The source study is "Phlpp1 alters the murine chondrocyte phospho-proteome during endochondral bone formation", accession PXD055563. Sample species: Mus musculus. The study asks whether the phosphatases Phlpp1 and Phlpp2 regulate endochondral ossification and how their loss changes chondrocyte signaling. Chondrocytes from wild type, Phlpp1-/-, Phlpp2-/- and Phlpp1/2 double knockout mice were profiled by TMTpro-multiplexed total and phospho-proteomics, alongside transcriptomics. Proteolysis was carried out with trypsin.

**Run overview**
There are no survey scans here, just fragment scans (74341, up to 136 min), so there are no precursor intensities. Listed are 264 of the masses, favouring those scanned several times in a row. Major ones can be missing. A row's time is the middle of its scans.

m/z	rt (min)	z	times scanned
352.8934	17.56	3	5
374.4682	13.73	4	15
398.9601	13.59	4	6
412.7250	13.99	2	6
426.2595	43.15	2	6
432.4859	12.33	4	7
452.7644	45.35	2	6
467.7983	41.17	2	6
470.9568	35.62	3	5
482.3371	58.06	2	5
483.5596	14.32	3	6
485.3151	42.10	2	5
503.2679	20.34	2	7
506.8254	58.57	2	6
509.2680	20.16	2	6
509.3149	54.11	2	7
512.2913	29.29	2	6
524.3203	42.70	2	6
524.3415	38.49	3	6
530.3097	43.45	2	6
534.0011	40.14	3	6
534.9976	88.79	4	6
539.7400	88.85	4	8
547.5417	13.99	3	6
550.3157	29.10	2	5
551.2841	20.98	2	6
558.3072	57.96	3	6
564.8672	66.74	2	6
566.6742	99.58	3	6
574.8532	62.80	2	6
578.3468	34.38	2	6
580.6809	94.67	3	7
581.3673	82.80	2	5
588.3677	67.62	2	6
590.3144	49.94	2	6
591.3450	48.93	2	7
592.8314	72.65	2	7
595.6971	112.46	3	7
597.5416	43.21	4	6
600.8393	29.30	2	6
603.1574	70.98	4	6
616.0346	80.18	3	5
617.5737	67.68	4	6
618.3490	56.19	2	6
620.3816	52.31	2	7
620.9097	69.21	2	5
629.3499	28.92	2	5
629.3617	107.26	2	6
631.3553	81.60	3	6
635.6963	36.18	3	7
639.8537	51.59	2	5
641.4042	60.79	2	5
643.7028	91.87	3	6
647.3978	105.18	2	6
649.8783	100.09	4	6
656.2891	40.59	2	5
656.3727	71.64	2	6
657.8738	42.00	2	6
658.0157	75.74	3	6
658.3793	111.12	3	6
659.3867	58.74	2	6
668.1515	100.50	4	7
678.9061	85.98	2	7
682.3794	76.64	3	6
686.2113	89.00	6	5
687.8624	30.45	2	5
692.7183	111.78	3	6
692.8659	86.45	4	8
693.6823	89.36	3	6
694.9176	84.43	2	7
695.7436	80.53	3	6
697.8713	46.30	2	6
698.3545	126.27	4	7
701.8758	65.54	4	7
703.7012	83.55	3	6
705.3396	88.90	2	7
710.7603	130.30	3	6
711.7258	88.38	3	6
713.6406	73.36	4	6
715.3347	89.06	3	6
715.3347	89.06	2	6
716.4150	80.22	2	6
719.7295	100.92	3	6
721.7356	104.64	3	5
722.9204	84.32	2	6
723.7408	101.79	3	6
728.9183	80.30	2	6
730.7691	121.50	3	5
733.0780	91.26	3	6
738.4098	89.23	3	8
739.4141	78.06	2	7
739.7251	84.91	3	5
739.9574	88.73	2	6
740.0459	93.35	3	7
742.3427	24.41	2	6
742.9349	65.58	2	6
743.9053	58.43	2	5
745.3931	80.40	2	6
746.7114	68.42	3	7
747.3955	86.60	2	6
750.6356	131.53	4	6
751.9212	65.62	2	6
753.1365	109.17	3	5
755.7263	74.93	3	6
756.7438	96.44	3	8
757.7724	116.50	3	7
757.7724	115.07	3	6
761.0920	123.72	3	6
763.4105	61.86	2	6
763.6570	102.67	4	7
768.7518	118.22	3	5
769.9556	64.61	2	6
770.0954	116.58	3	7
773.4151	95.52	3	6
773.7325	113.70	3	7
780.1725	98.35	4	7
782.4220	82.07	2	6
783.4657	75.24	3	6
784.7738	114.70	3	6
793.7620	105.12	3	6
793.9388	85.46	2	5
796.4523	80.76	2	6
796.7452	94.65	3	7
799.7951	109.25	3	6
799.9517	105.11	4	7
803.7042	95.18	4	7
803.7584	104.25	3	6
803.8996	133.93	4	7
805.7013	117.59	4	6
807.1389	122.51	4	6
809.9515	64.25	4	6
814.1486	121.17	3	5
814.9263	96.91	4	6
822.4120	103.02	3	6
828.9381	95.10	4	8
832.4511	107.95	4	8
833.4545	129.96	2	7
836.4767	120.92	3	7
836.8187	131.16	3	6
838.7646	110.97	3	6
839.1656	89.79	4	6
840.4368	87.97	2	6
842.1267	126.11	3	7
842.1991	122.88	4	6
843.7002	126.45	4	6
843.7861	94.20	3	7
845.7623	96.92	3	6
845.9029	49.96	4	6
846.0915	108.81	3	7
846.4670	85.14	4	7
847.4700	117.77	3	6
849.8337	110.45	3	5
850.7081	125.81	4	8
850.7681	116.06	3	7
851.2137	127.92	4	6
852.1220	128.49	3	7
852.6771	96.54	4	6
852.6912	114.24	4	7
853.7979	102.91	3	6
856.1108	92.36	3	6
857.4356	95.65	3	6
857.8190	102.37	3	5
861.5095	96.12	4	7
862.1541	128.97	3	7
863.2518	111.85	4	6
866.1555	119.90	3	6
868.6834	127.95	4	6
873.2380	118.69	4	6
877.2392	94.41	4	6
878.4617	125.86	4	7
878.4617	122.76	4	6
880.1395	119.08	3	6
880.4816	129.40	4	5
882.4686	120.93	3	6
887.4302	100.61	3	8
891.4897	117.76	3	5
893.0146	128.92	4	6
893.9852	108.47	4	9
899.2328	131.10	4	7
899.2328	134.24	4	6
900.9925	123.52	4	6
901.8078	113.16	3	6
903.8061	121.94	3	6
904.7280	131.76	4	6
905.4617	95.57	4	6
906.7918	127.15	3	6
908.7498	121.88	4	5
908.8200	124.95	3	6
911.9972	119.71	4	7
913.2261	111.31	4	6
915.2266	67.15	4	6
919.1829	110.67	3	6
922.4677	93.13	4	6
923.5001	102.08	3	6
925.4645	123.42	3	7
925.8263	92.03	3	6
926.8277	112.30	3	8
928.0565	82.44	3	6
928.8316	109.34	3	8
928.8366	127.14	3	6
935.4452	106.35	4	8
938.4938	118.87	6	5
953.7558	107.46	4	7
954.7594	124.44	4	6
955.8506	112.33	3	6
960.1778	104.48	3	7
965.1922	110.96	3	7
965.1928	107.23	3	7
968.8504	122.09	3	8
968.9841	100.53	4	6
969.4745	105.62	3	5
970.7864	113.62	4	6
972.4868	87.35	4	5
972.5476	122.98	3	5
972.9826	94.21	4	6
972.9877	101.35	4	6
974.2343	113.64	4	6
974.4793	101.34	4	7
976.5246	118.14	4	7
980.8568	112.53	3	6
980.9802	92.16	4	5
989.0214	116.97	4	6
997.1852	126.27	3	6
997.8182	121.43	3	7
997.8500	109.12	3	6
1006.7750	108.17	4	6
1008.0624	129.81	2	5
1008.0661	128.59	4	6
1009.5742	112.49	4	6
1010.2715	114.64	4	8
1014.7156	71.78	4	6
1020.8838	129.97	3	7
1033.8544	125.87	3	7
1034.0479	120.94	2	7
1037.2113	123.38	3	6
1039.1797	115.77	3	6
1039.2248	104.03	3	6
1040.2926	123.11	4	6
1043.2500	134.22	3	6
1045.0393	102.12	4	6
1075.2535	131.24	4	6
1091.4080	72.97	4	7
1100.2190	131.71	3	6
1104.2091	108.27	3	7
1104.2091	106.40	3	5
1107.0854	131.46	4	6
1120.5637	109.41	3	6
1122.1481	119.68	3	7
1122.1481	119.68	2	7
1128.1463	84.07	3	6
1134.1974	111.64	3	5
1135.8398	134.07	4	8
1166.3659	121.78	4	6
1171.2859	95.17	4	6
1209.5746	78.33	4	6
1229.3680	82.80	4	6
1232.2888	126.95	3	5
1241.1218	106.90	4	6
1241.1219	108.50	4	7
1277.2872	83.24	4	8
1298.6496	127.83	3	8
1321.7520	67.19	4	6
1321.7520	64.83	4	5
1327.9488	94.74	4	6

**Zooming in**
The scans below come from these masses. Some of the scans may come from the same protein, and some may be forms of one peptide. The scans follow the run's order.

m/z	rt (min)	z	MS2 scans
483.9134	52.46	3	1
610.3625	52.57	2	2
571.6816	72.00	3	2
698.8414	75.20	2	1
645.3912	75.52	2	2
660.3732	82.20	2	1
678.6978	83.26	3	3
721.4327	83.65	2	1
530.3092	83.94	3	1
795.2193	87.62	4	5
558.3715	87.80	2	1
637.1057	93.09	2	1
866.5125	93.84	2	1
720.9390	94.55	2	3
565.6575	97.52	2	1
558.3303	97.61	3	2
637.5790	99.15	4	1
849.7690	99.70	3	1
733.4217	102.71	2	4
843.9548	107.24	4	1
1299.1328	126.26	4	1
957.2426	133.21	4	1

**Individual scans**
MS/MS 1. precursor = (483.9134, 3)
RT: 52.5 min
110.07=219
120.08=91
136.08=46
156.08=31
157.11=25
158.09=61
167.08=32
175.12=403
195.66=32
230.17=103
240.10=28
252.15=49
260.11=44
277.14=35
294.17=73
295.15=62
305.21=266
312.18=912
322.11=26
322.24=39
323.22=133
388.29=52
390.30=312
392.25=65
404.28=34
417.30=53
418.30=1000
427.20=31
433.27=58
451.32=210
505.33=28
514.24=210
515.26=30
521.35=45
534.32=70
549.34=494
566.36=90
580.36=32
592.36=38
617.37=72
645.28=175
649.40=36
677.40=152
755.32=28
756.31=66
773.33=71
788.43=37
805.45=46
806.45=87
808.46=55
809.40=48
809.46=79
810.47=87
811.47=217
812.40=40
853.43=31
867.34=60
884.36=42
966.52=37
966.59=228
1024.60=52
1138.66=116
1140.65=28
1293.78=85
Possible identities:
* (tmtpro)-IMQQMSDHR, 99%
Protein: N(G),N(G)-dimethylarginine dimethylaminohydrolase 1 (Ddah1, Q9CWS0)
Fragment annotation: 418.30 b1, 312.18 y2, 549.34 b2, 175.12 y1, 390.30 a1, 305.21 tag ion, 110.07 Imm-H, 514.24 y4, 645.28 y5, 677.40 b3, 294.17 y2-H2O, 773.33 y6, 756.31 y6-NH3, 295.15 y2-NH3, 158.09 y1-NH3, 805.45 b4, 521.35 a2, 260.11 int MQ, 884.36 y7-NH3, 788.43 b4-NH3, 649.40 a3, 427.20 y3, 755.32 y6-H2O, 157.11 y1-H2O

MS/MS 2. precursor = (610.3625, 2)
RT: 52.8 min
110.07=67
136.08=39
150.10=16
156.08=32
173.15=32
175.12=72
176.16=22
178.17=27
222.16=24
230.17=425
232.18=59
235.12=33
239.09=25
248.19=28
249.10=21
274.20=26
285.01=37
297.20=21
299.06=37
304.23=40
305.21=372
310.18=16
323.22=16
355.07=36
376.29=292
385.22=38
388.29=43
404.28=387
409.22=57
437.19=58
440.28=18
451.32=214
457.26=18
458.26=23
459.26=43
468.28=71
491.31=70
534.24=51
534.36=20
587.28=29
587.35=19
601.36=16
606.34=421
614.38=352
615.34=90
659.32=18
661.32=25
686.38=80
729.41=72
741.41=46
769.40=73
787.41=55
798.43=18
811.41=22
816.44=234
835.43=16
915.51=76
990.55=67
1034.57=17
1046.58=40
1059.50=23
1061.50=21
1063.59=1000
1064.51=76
Possible identities: no peptide assigned

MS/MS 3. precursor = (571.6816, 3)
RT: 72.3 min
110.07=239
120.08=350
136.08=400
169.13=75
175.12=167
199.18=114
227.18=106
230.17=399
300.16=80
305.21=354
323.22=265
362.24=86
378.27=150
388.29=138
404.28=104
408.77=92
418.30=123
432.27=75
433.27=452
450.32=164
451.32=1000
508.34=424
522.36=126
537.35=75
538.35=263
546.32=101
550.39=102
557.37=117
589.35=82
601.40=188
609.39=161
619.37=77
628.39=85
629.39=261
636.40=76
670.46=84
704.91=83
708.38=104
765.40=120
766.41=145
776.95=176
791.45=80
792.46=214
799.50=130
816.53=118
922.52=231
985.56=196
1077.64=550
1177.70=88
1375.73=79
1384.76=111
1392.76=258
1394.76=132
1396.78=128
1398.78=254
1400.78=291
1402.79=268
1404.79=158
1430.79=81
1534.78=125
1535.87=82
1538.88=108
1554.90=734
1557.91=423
Possible identities:
* (tmtpro)-RLLEFNQGK(tmtpro), 95%
Protein: Glycine--tRNA ligase (Gars1, Q9CZD3)
Fragment annotation: 451.32 y1, 1077.64 b6, 508.34 y2, 305.21 tag ion, 120.08 Imm-F, 799.50 b4-NH3, 816.53 b4, 557.37 b2-NH3, 408.77 b4^2+, 670.46 b3-NH3, 619.37 y3-NH3, 636.40 y3

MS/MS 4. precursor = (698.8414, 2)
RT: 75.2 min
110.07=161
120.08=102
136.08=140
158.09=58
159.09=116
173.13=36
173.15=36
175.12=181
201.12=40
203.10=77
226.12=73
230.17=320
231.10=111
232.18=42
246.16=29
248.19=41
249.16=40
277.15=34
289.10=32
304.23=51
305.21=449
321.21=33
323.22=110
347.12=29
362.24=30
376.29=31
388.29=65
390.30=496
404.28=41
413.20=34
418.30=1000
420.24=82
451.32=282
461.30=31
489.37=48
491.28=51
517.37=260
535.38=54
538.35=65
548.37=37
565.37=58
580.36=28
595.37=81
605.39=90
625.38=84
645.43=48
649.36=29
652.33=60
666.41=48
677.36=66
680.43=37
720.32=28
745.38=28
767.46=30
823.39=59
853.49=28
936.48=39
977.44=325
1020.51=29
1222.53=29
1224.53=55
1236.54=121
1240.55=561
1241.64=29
Possible identities:
* (tmtpro)-DAWWC(cam)QAR, 90%
Protein: Docking protein 1 (Dok1, P97465)
Fragment annotation: 305.21 tag ion, 977.44 y7, 175.12 y1, 159.09 Imm-W, 420.24 b1, 677.36 b3, 158.09 y1-NH3, 491.28 b2, 246.16 y2, 649.36 a3, 720.32 y5

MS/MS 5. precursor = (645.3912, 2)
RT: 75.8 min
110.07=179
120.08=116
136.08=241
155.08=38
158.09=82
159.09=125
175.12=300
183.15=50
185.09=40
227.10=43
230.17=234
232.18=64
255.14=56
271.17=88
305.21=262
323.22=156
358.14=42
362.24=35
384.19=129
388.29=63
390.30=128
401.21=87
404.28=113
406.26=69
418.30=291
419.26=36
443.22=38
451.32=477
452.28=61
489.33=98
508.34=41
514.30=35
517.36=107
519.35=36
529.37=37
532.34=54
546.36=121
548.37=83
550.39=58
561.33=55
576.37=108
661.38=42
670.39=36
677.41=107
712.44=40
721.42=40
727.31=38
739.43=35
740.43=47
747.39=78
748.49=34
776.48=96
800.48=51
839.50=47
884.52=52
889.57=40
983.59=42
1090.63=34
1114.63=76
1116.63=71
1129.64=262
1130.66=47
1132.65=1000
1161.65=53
Possible identities:
* (tmtpro)-TLTGVLPER, 99%
Protein: Ubiquitin-like domain-containing CTD phosphatase 1 (Ublcp1, Q8BGR9)
Fragment annotation: 175.12 y1, 305.21 tag ion, 384.19 y3-NH3, 677.41 b4, 776.48 b5, 401.21 y3, 158.09 y1-NH3, 406.26 b1, 884.52 y8, 889.57 b6, 670.39 y6, 519.35 b2, 514.30 y4, 748.49 a5

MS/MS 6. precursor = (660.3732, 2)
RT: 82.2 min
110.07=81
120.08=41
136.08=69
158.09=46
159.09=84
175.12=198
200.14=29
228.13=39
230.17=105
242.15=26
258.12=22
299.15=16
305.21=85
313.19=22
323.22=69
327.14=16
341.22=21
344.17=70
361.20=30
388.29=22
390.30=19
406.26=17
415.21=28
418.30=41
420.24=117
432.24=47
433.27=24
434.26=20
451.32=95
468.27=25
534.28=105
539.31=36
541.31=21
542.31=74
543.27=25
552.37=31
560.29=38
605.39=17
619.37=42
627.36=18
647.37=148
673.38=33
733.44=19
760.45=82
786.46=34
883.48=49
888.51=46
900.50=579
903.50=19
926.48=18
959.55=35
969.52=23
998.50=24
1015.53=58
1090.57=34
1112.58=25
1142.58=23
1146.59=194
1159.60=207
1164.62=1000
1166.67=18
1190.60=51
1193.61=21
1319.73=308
Possible identities:
* (tmtpro)-N(deam)NIIQAWR, 99%
Protein: Glycine--tRNA ligase (Gars1, Q9CZD3)
Fragment annotation: 900.50 y7, 1319.73 prec, 175.12 y1, 647.37 b3, 420.24 b1, 534.28 b2, 305.21 tag ion, 159.09 Imm-W, 760.45 b4, 344.17 y2-NH3, 883.48 y7-NH3, 432.24 y3, 888.51 b5, 158.09 y1-NH3, 619.37 a3, 560.29 y4, 959.55 b6, 786.46 y6, 673.38 y5, 361.20 y2, 415.21 y3-NH3, 543.27 y4-NH3, 313.19 int IQA, 341.22 int NII

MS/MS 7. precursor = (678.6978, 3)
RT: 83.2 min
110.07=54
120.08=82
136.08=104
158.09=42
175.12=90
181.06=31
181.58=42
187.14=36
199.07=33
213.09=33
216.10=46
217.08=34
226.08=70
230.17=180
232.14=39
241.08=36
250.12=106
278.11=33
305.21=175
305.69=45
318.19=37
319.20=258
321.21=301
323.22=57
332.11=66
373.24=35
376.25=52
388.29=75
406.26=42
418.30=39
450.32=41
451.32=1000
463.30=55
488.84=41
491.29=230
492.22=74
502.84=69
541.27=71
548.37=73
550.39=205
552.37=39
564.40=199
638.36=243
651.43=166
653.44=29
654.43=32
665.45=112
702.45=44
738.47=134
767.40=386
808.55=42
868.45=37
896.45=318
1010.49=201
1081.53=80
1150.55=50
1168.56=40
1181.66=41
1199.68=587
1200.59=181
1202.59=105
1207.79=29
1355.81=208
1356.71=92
Possible identities:
* (tmtpro)-WFEENASQSTVK(tmtpro), 99%
Protein: Interleukin enhancer-binding factor 2 (Ilf2, Q9CXY6)
Fragment annotation: 451.32 y1, 767.40 b3, 896.45 b4, 638.36 b2, 491.29 b1, 550.39 y2, 1010.49 b5, 305.21 tag ion, 651.43 y3, 738.47 y4, 120.08 Imm-F, 1081.53 b6, 463.30 a1, 1150.55 b7-H2O, 216.10 int SQ, 1168.56 b7, 868.45 a4

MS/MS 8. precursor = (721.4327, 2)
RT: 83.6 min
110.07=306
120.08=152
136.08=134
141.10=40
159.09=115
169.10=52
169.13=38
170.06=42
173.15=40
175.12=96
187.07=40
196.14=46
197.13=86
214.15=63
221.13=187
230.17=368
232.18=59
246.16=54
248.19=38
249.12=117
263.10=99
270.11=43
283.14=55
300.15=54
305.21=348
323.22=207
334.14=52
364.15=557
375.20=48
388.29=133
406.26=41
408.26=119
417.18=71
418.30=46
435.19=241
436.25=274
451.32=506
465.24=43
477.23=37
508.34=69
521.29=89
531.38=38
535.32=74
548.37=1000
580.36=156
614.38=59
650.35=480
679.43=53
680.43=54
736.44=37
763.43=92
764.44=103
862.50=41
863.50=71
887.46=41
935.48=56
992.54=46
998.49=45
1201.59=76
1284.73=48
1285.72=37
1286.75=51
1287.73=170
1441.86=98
Possible identities:
* (tmtpro)-MVDIVEK(tmtpro), 98%
Protein: DNA replication licensing factor MCM7 (Mcm7, Q61881)
Fragment annotation: 451.32 y1, 650.35 b3, 305.21 tag ion, 436.25 b1, 580.36 y2, 408.26 a1, 1441.86 prec, 763.43 b4, 535.32 b2, 679.43 y3, 862.50 b5

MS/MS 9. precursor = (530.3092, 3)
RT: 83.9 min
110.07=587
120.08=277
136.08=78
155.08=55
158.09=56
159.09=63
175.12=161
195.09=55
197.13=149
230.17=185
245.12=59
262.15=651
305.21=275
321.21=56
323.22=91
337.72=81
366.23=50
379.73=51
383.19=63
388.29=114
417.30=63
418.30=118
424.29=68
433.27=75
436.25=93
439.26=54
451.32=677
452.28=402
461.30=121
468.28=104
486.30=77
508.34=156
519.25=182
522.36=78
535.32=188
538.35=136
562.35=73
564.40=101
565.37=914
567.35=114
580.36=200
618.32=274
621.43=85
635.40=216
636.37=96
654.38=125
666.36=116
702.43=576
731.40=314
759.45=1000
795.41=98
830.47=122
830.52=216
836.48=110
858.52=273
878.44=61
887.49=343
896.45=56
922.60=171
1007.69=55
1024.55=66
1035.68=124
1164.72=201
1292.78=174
Possible identities:
* (tmtpro)-FLHGVIVAADSR, 99%
Protein: Proteasome subunit beta type-5 (Psmb5, O55234)
Fragment annotation: 759.45 b4, 565.37 b2, 262.15 y2, 110.07 Imm-H, 702.43 b3, 452.28 b1, 887.49 y9, 731.40 y7, 120.08 Imm-F, 305.21 tag ion, 618.32 y6, 858.52 b5, 830.52 a5, 519.25 y5, 175.12 y1, 830.47 y8, 486.30 b6^2+, 562.35 b8-H2O^2+, 424.29 a1, 1024.55 y10, 245.12 y2-NH3, 158.09 y1-NH3, 195.09 int HG

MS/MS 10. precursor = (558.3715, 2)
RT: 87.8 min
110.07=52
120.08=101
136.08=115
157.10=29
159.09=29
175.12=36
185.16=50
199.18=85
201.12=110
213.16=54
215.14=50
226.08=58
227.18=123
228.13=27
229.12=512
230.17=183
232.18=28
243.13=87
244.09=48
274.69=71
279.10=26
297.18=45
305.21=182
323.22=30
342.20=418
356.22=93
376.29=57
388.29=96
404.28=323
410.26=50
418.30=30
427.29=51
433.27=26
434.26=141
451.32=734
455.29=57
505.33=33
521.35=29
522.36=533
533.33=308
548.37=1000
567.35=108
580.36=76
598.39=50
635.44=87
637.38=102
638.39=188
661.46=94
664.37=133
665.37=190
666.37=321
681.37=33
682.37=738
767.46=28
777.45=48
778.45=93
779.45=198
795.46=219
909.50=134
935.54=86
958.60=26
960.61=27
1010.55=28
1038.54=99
Possible identities:
* IIDLLPK(tmtpro), 95%
Protein: Inhibitor of nuclear factor kappa-B kinase subunit alpha (Chuk, Q60680)
Fragment annotation: 548.37 y2, 451.32 y1, 342.20 b3, 305.21 tag ion, 227.18 b2, 661.46 y3, 199.18 a2, 455.29 b4, 427.29 a4

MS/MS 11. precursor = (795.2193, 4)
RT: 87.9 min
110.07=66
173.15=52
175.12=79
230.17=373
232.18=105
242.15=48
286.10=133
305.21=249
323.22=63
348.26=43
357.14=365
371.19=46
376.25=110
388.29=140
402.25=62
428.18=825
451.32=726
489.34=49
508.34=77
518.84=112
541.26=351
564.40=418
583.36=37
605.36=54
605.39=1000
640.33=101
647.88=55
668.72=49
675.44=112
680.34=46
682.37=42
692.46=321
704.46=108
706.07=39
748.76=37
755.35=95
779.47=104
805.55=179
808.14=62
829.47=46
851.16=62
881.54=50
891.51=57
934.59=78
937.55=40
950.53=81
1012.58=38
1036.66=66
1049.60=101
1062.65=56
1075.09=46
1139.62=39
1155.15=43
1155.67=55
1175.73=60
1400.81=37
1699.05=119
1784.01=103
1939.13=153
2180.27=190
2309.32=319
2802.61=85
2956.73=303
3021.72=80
Possible identities:
* (tmtpro)-ALK(tmtpro)DEEK(tmtpro)M(ox)ELQEIQLK(tmtpro), 99%
Protein: Tropomyosin alpha-3 chain (Tpm3, P21107)
Fragment annotation: 451.32 y1, 564.40 y2, 692.46 y3, 2309.32 b12-CH4SO, 305.21 tag ion, 2180.27 b11-CH4SO, 805.55 y4, 1939.13 b9-CH4SO, 675.44 y3-NH3, 518.84 b4^2+, 376.25 b1, 1049.60 b10-H2O^2+, 2802.61 y15, 934.59 y5, 1036.66 b4, 1175.73 y7, 1062.65 y6, 647.88 b6^2+, 489.34 b2, 371.19 int ELQ, 829.47 b13^3+, 348.26 a1, 937.55 b8^2+, 706.07 b10^3+, 583.36 b5^2+, 748.76 b11^3+

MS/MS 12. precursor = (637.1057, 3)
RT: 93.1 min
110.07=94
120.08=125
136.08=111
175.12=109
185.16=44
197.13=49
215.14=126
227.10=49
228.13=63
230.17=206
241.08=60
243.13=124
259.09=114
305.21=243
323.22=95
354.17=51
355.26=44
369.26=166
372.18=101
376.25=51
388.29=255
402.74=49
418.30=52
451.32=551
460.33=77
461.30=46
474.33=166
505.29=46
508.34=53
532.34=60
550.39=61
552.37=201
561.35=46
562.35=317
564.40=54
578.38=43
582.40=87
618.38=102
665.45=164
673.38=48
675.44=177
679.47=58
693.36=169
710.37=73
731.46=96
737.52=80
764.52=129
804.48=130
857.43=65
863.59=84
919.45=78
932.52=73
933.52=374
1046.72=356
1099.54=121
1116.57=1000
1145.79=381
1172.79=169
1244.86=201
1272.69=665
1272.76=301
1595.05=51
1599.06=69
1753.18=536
Possible identities:
* (tmtpro)-K(tmtpro)PIVVVLTK(tmtpro), 99%
Protein: Rho GTPase-activating protein 35 (Arhgap35, Q91YM2)
Fragment annotation: 451.32 y1, 1145.79 b5, 1046.72 b4, 305.21 tag ion, 1244.86 b6, 552.37 y2, 1172.79 y8, 369.26 b1^2+, 474.33 b3^2+, 665.45 y3, 764.52 y4, 863.59 y5, 737.52 b1, 679.47 b7^2+, 578.38 y8-NH3^2+

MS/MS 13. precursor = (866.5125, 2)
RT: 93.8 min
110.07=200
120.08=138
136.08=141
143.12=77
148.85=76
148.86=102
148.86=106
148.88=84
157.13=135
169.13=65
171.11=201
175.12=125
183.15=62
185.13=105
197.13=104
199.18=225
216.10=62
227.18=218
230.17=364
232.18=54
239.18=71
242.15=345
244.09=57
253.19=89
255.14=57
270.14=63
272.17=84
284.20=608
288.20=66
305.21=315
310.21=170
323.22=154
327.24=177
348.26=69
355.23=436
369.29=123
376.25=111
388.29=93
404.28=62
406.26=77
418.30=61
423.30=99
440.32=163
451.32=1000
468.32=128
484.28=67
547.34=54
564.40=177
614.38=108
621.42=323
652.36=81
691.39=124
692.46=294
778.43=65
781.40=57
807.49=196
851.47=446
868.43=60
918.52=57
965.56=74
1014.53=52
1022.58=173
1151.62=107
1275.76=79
Possible identities:
* ILGLAIESQDAGIK(tmtpro), 98%
Protein: Synaptosomal-associated protein 23 (Snap23, O09044)
Fragment annotation: 451.32 y1, 284.20 b3, 355.23 int LGLA, 242.15 int GLA, 621.42 y3, 305.21 tag ion, 692.46 y4, 199.18 a2, 227.18 b2, 807.49 y5, 564.40 y2, 1022.58 y7, 440.32 a5, 468.32 b5, 1151.62 y8, 244.09 int DAG, 918.52 y6-NH3

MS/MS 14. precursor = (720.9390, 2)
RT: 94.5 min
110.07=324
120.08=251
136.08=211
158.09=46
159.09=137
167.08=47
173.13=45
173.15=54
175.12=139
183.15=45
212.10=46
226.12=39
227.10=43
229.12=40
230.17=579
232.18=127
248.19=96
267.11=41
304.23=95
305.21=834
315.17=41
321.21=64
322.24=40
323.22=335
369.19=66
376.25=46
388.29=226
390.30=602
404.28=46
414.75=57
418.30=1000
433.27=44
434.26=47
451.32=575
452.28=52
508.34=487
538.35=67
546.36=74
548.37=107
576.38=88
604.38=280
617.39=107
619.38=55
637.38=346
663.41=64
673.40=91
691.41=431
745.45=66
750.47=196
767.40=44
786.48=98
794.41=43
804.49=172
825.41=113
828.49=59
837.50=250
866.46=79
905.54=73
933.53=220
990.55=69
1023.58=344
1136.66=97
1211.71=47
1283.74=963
Possible identities:
* (tmtpro)-IWSLEGK(tmtpro), 99%
Protein: Ribosome biogenesis protein WDR12 (Wdr12, Q9JJA4)
Fragment annotation: 418.30 b1, 305.21 tag ion, 390.30 a1, 451.32 y1, 508.34 y2, 691.41 b3, 637.38 y3, 1023.58 y6, 604.38 b2, 837.50 y5, 933.53 b5, 750.47 y4, 804.49 b4, 159.09 Imm-W, 786.48 b4-H2O, 673.40 b3-H2O, 576.38 a2, 905.54 a5, 990.55 b6, 663.41 a3, 619.38 y3-H2O

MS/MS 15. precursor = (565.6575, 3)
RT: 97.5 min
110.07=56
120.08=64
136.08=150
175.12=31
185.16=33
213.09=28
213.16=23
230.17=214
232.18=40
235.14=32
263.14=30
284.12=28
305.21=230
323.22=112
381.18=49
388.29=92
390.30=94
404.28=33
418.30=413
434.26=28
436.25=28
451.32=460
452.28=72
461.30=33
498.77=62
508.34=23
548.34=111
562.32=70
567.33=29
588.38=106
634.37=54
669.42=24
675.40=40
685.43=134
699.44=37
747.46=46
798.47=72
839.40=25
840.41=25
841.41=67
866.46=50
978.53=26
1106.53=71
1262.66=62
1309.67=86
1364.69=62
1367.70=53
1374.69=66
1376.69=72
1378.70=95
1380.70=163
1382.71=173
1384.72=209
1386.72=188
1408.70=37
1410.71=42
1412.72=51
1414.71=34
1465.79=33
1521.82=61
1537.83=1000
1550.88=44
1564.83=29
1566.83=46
Possible identities:
* (tmtpro)-GAEILADTFK(tmtpro) and a sodium ion in place of a proton (+21.982 Da), position not fixed by the fragments, 30%
Protein: N(G),N(G)-dimethylarginine dimethylaminohydrolase 1 (Ddah1, Q9CWS0), if the peptide is right
Fragment annotation: 451.32 y1, 305.21 tag ion, 562.32 b3, 120.08 Imm-F, 675.40 b4, 699.44 y3, 567.33 y7^2+

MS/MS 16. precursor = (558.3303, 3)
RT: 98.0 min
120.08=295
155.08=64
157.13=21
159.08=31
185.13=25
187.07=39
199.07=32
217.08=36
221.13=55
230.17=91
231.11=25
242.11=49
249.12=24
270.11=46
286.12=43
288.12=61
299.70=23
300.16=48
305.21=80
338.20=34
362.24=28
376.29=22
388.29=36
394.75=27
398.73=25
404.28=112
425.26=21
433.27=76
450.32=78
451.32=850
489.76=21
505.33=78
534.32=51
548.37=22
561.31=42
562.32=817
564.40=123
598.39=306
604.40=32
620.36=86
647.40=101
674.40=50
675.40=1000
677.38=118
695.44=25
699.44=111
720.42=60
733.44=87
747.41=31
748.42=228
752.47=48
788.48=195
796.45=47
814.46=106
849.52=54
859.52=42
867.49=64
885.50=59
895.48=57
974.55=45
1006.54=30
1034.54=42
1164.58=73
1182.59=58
Possible identities:
* (tmtpro)-GAEILADTFK(tmtpro), 99%
Protein: N(G),N(G)-dimethylarginine dimethylaminohydrolase 1 (Ddah1, Q9CWS0)
Fragment annotation: 675.40 b4, 451.32 y1, 562.32 b3, 598.39 y2, 120.08 Imm-F, 788.48 b5, 699.44 y3, 814.46 y4, 647.40 a4, 305.21 tag ion, 433.27 b2, 867.49 y5-H2O, 288.12 int ADT, 885.50 y5, 221.13 int TF-CO, 534.32 a3, 300.16 int LAD, 796.45 y4-H2O, 270.11 int ADT-H2O, 974.55 b7, 859.52 b6, 187.07 int AD, 217.08 int DT, 199.07 int DT-H2O, 159.08 int AD-CO, 362.24 b1, 185.13 int LA, 231.11 int TF-H2O, 398.73 y4-H2O^2+, 249.12 int TF, 299.70 y2^2+, 157.13 int LA-CO

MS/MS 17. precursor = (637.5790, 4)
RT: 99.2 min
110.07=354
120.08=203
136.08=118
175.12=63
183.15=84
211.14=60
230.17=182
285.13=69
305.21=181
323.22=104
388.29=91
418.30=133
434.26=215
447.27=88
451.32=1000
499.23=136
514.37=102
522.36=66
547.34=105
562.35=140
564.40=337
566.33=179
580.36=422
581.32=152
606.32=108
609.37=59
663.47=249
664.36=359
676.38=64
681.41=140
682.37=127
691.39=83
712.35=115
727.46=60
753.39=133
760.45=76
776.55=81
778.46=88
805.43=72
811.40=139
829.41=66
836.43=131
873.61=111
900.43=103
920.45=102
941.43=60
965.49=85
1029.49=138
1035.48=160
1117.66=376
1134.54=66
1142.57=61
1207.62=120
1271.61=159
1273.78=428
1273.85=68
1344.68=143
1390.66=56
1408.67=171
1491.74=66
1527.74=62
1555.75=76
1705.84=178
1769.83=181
Possible identities:
* (tmtpro)-EFTM(ox)AEIEHFVDPTEK(tmtpro), 99%
Protein: Glycine--tRNA ligase (Gars1, Q9CZD3)
Fragment annotation: 451.32 y1, 580.36 y2, 664.36 b3-H2O, 110.07 Imm-H, 434.26 b1, 120.08 Imm-F, 305.21 tag ion, 1769.83 b12, 1705.84 b12-CH4SO, 1408.67 b9, 1271.61 b8, 581.32 b2, 1344.68 b9-CH4SO, 562.35 y2-H2O, 681.41 y3, 811.40 b4-H2O, 1029.49 b6, 499.23 int HFVD, 682.37 b3, 1207.62 b8-CH4SO, 778.46 y4, 965.49 b6-CH4SO, 760.45 y4-H2O, 1555.75 b10, 285.13 int HF, 829.41 b4, 1491.74 b10-CH4SO, 1527.74 a10, 1142.57 b7, 1390.66 b9-H2O

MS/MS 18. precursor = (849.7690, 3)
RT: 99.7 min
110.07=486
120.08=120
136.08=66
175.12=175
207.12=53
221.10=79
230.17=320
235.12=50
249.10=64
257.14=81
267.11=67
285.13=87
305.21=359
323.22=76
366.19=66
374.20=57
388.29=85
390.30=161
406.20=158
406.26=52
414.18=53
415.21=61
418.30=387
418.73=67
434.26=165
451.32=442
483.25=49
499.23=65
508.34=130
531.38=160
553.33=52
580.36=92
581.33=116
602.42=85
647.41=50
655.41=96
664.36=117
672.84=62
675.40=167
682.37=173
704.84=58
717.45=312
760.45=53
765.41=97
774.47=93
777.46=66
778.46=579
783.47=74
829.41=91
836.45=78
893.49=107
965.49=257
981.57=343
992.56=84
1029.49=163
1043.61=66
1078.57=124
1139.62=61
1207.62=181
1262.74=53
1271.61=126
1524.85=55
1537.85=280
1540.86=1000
The same neutral mass as scan 17, in a different charge state. Recurring here: scan 17's b2, b3, b4, b6, b8, y1, y2 and y4.
Possible identities:
* (tmtpro)-EFTM(ox)AEIEHFVDPTEK(tmtpro), 99%
Protein: Glycine--tRNA ligase (Gars1, Q9CZD3)
Fragment annotation: 778.46 y4, 110.07 Imm-H, 451.32 y1, 305.21 tag ion, 965.49 b6-CH4SO, 1207.62 b8-CH4SO, 682.37 b3, 434.26 b1, 1029.49 b6, 1271.61 b8, 1078.57 b7-CH4SO, 120.08 Imm-F, 664.36 b3-H2O, 581.33 b2, 893.49 y5, 765.41 b4-CH4SO, 580.36 y2, 829.41 b4, 992.56 y6, 836.45 b5-CH4SO, 499.23 int HFVD, 1139.62 y7, 704.84 b9^2+, 414.18 int EHF, 760.45 y4-H2O, 406.26 a1, 553.33 a2

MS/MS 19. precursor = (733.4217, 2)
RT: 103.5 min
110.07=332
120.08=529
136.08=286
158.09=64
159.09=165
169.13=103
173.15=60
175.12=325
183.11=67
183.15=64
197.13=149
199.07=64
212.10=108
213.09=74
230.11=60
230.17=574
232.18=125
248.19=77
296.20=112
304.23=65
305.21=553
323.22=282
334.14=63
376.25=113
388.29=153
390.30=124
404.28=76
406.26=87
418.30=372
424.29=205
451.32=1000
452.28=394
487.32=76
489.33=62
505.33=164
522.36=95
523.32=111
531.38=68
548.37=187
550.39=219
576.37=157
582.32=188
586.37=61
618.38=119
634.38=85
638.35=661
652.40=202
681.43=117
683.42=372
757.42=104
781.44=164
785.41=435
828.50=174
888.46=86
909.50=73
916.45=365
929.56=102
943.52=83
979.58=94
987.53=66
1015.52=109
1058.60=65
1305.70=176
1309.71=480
Possible identities:
* (tmtpro)-FADFMVK(tmtpro), 99%
Protein: Glycine--tRNA ligase (Gars1, Q9CZD3)
Fragment annotation: 451.32 y1, 638.35 b3, 305.21 tag ion, 120.08 Imm-F, 785.41 b4, 452.28 b1, 916.45 b5, 550.39 y2, 424.29 a1, 828.50 y4, 681.43 y3, 523.32 b2, 1015.52 b6, 757.42 a4, 888.46 a5, 943.52 y5, 987.53 a6, 334.14 int ADF

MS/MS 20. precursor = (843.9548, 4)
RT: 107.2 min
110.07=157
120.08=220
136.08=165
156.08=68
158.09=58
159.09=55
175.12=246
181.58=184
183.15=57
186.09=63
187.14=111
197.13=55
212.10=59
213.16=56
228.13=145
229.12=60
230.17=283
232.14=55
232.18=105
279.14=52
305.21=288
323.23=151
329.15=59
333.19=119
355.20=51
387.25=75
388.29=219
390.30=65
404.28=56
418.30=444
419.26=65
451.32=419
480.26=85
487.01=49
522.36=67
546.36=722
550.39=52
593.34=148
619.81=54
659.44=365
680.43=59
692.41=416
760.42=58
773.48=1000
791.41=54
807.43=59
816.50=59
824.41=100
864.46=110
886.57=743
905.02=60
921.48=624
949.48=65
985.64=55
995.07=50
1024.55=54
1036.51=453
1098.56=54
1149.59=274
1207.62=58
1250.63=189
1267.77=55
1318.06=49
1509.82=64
Possible identities:
* (tmtpro)-LQLNIVEM(ox)K(tmtpro)DENATLDGGDVLFTGR, 99%
Protein: N(G),N(G)-dimethylarginine dimethylaminohydrolase 1 (Ddah1, Q9CWS0)
Fragment annotation: 773.48 b4, 886.57 b5, 546.36 b2, 921.48 y9, 1036.51 y10, 418.30 b1, 692.41 y6, 659.44 b3, 305.21 tag ion, 1149.59 y11, 175.12 y1, 120.08 Imm-F, 1250.63 y12, 593.34 y5, 228.13 int LN, 333.19 y3, 864.46 y8, 824.41 int EM(ox)K(tmtpro)D, 480.26 y4, 390.30 a1, 186.09 int NA, 229.12 int VE, 905.02 b10^2+, 807.43 y7, 329.15 int GGDV, 158.09 y1-NH3, 213.16 int IV, 232.14 y2, 985.64 b6

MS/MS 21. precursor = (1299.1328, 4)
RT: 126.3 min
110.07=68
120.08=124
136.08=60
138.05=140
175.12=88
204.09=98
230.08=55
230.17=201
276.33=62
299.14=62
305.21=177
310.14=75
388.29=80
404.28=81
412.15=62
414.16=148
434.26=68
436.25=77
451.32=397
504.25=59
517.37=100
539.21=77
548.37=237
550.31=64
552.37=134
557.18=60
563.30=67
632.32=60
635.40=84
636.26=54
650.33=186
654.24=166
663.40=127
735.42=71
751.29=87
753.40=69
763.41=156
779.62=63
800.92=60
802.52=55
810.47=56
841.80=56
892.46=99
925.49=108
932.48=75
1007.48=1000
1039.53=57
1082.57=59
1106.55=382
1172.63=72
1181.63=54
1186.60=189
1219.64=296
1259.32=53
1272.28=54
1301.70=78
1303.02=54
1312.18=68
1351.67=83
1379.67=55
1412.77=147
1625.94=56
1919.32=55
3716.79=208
Possible identities:
* (tmtpro)-EESLEDVLC(cam)PPPDNDDVINDFDIEDEVVEVENREENLLK(tmtpro), 90%
Protein: Ubiquitin-like domain-containing CTD phosphatase 1 (Ublcp1, Q8BGR9)
Fragment annotation: 1007.48 b6, 451.32 y1, 1106.55 b7, 1219.64 b8, 650.33 b3, 305.21 tag ion, 654.24 int PPDNDD, 763.41 b4, 120.08 Imm-F, 892.46 b5, 1351.67 a9, 539.21 int PPDND, 310.14 int PPD, 735.42 a4, 1312.18 y19^2+, 434.26 b1, 563.30 b2, 557.18 int PDNDD, 632.32 b3-H2O, 230.08 int DN, 1379.67 b9, 1272.28 y30^3+, 636.26 int PPPDND

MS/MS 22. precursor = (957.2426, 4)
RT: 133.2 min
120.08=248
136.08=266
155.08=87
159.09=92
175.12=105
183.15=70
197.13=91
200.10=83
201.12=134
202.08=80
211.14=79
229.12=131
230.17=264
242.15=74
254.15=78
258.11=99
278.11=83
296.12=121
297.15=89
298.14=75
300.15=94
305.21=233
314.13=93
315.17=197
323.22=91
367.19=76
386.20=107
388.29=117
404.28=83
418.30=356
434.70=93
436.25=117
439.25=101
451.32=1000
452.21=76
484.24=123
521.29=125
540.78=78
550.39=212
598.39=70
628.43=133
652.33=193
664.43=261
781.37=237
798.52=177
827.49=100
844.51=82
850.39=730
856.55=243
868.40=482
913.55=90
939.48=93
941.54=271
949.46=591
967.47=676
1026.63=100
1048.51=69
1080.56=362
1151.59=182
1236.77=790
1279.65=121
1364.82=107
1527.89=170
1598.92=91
Possible identities:
* (tmtpro)-SEMESVLAQLDNYGQQELADLFVNYNVK(tmtpro), 90%
Protein: Glycine--tRNA ligase (Gars1, Q9CZD3)
Fragment annotation: 451.32 y1, 850.39 b5-H2O, 967.47 b6, 949.46 b6-H2O, 868.40 b5, 1080.56 b7, 941.54 y5, 136.08 Imm-Y, 664.43 y3, 120.08 Imm-F, 781.37 b4, 305.21 tag ion, 550.39 y2, 652.33 b3, 1151.59 b8, 201.12 int LD-CO, 229.12 int LD, 521.29 b2, 1279.65 b9, 827.49 y4, 258.11 int QE, 300.15 int LAD, 939.48 a6, 200.10 int AQ, 278.11 int NY, 242.15 int QL

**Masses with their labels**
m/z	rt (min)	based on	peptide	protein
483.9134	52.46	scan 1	(tmtpro)-IMQQMSDHR	Ddah1
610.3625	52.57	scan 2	not assigned	-
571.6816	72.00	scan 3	(tmtpro)-RLLEFNQGK(tmtpro)	Gars1
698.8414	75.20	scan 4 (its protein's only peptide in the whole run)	(tmtpro)-DAWWC(cam)QAR	Dok1 (rests on one peptide)
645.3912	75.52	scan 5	(tmtpro)-TLTGVLPER	Ublcp1
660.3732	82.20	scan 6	(tmtpro)-N(deam)NIIQAWR	Gars1
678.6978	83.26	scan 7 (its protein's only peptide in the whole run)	(tmtpro)-WFEENASQSTVK(tmtpro)	Ilf2 (rests on one peptide)
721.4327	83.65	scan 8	(tmtpro)-MVDIVEK(tmtpro)	Mcm7
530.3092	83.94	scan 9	(tmtpro)-FLHGVIVAADSR	Psmb5
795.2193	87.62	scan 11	(tmtpro)-ALK(tmtpro)DEEK(tmtpro)M(ox)ELQEIQLK(tmtpro)	Tpm3
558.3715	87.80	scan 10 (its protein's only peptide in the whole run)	IIDLLPK(tmtpro)	Chuk (rests on one peptide)
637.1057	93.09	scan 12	(tmtpro)-K(tmtpro)PIVVVLTK(tmtpro)	Arhgap35
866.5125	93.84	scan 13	ILGLAIESQDAGIK(tmtpro)	Snap23
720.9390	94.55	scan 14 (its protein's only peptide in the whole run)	(tmtpro)-IWSLEGK(tmtpro)	Wdr12 (rests on one peptide)
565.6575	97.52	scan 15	(tmtpro)-GAEILADTFK(tmtpro) and a sodium ion in place of a proton (+21.982 Da), position not fixed by the fragments (only a guess)	Ddah1, if the peptide is right
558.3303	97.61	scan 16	(tmtpro)-GAEILADTFK(tmtpro)	Ddah1
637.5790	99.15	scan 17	(tmtpro)-EFTM(ox)AEIEHFVDPTEK(tmtpro)	Gars1
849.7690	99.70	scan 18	(tmtpro)-EFTM(ox)AEIEHFVDPTEK(tmtpro)	Gars1
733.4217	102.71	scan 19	(tmtpro)-FADFMVK(tmtpro)	Gars1
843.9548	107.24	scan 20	(tmtpro)-LQLNIVEM(ox)K(tmtpro)DENATLDGGDVLFTGR	Ddah1
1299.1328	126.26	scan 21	(tmtpro)-EESLEDVLC(cam)PPPDNDDVINDFDIEDEVVEVENREENLLK(tmtpro)	Ublcp1
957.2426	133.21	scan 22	(tmtpro)-SEMESVLAQLDNYGQQELADLFVNYNVK(tmtpro)	Gars1

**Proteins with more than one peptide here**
- Scans 1, 16 and 20: 3 peptides of N(G),N(G)-dimethylarginine dimethylaminohydrolase 1 (Ddah1, Q9CWS0). These scans cover residues 112-136, 150-159 and 200-208 of its 285 residues. Scan 15 may belong here too.
- Scans 3, 6, 17, 18, 19 and 22: 5 peptides of Glycine--tRNA ligase (Gars1, Q9CZD3). These scans cover residues 149-156, 188-194, 227-254, 300-308 and 335-350 of its 729 residues.
- Scans 5 and 21: 2 peptides of Ubiquitin-like domain-containing CTD phosphatase 1 (Ublcp1, Q8BGR9). These scans cover residues 34-42 and 79-117 of its 318 residues.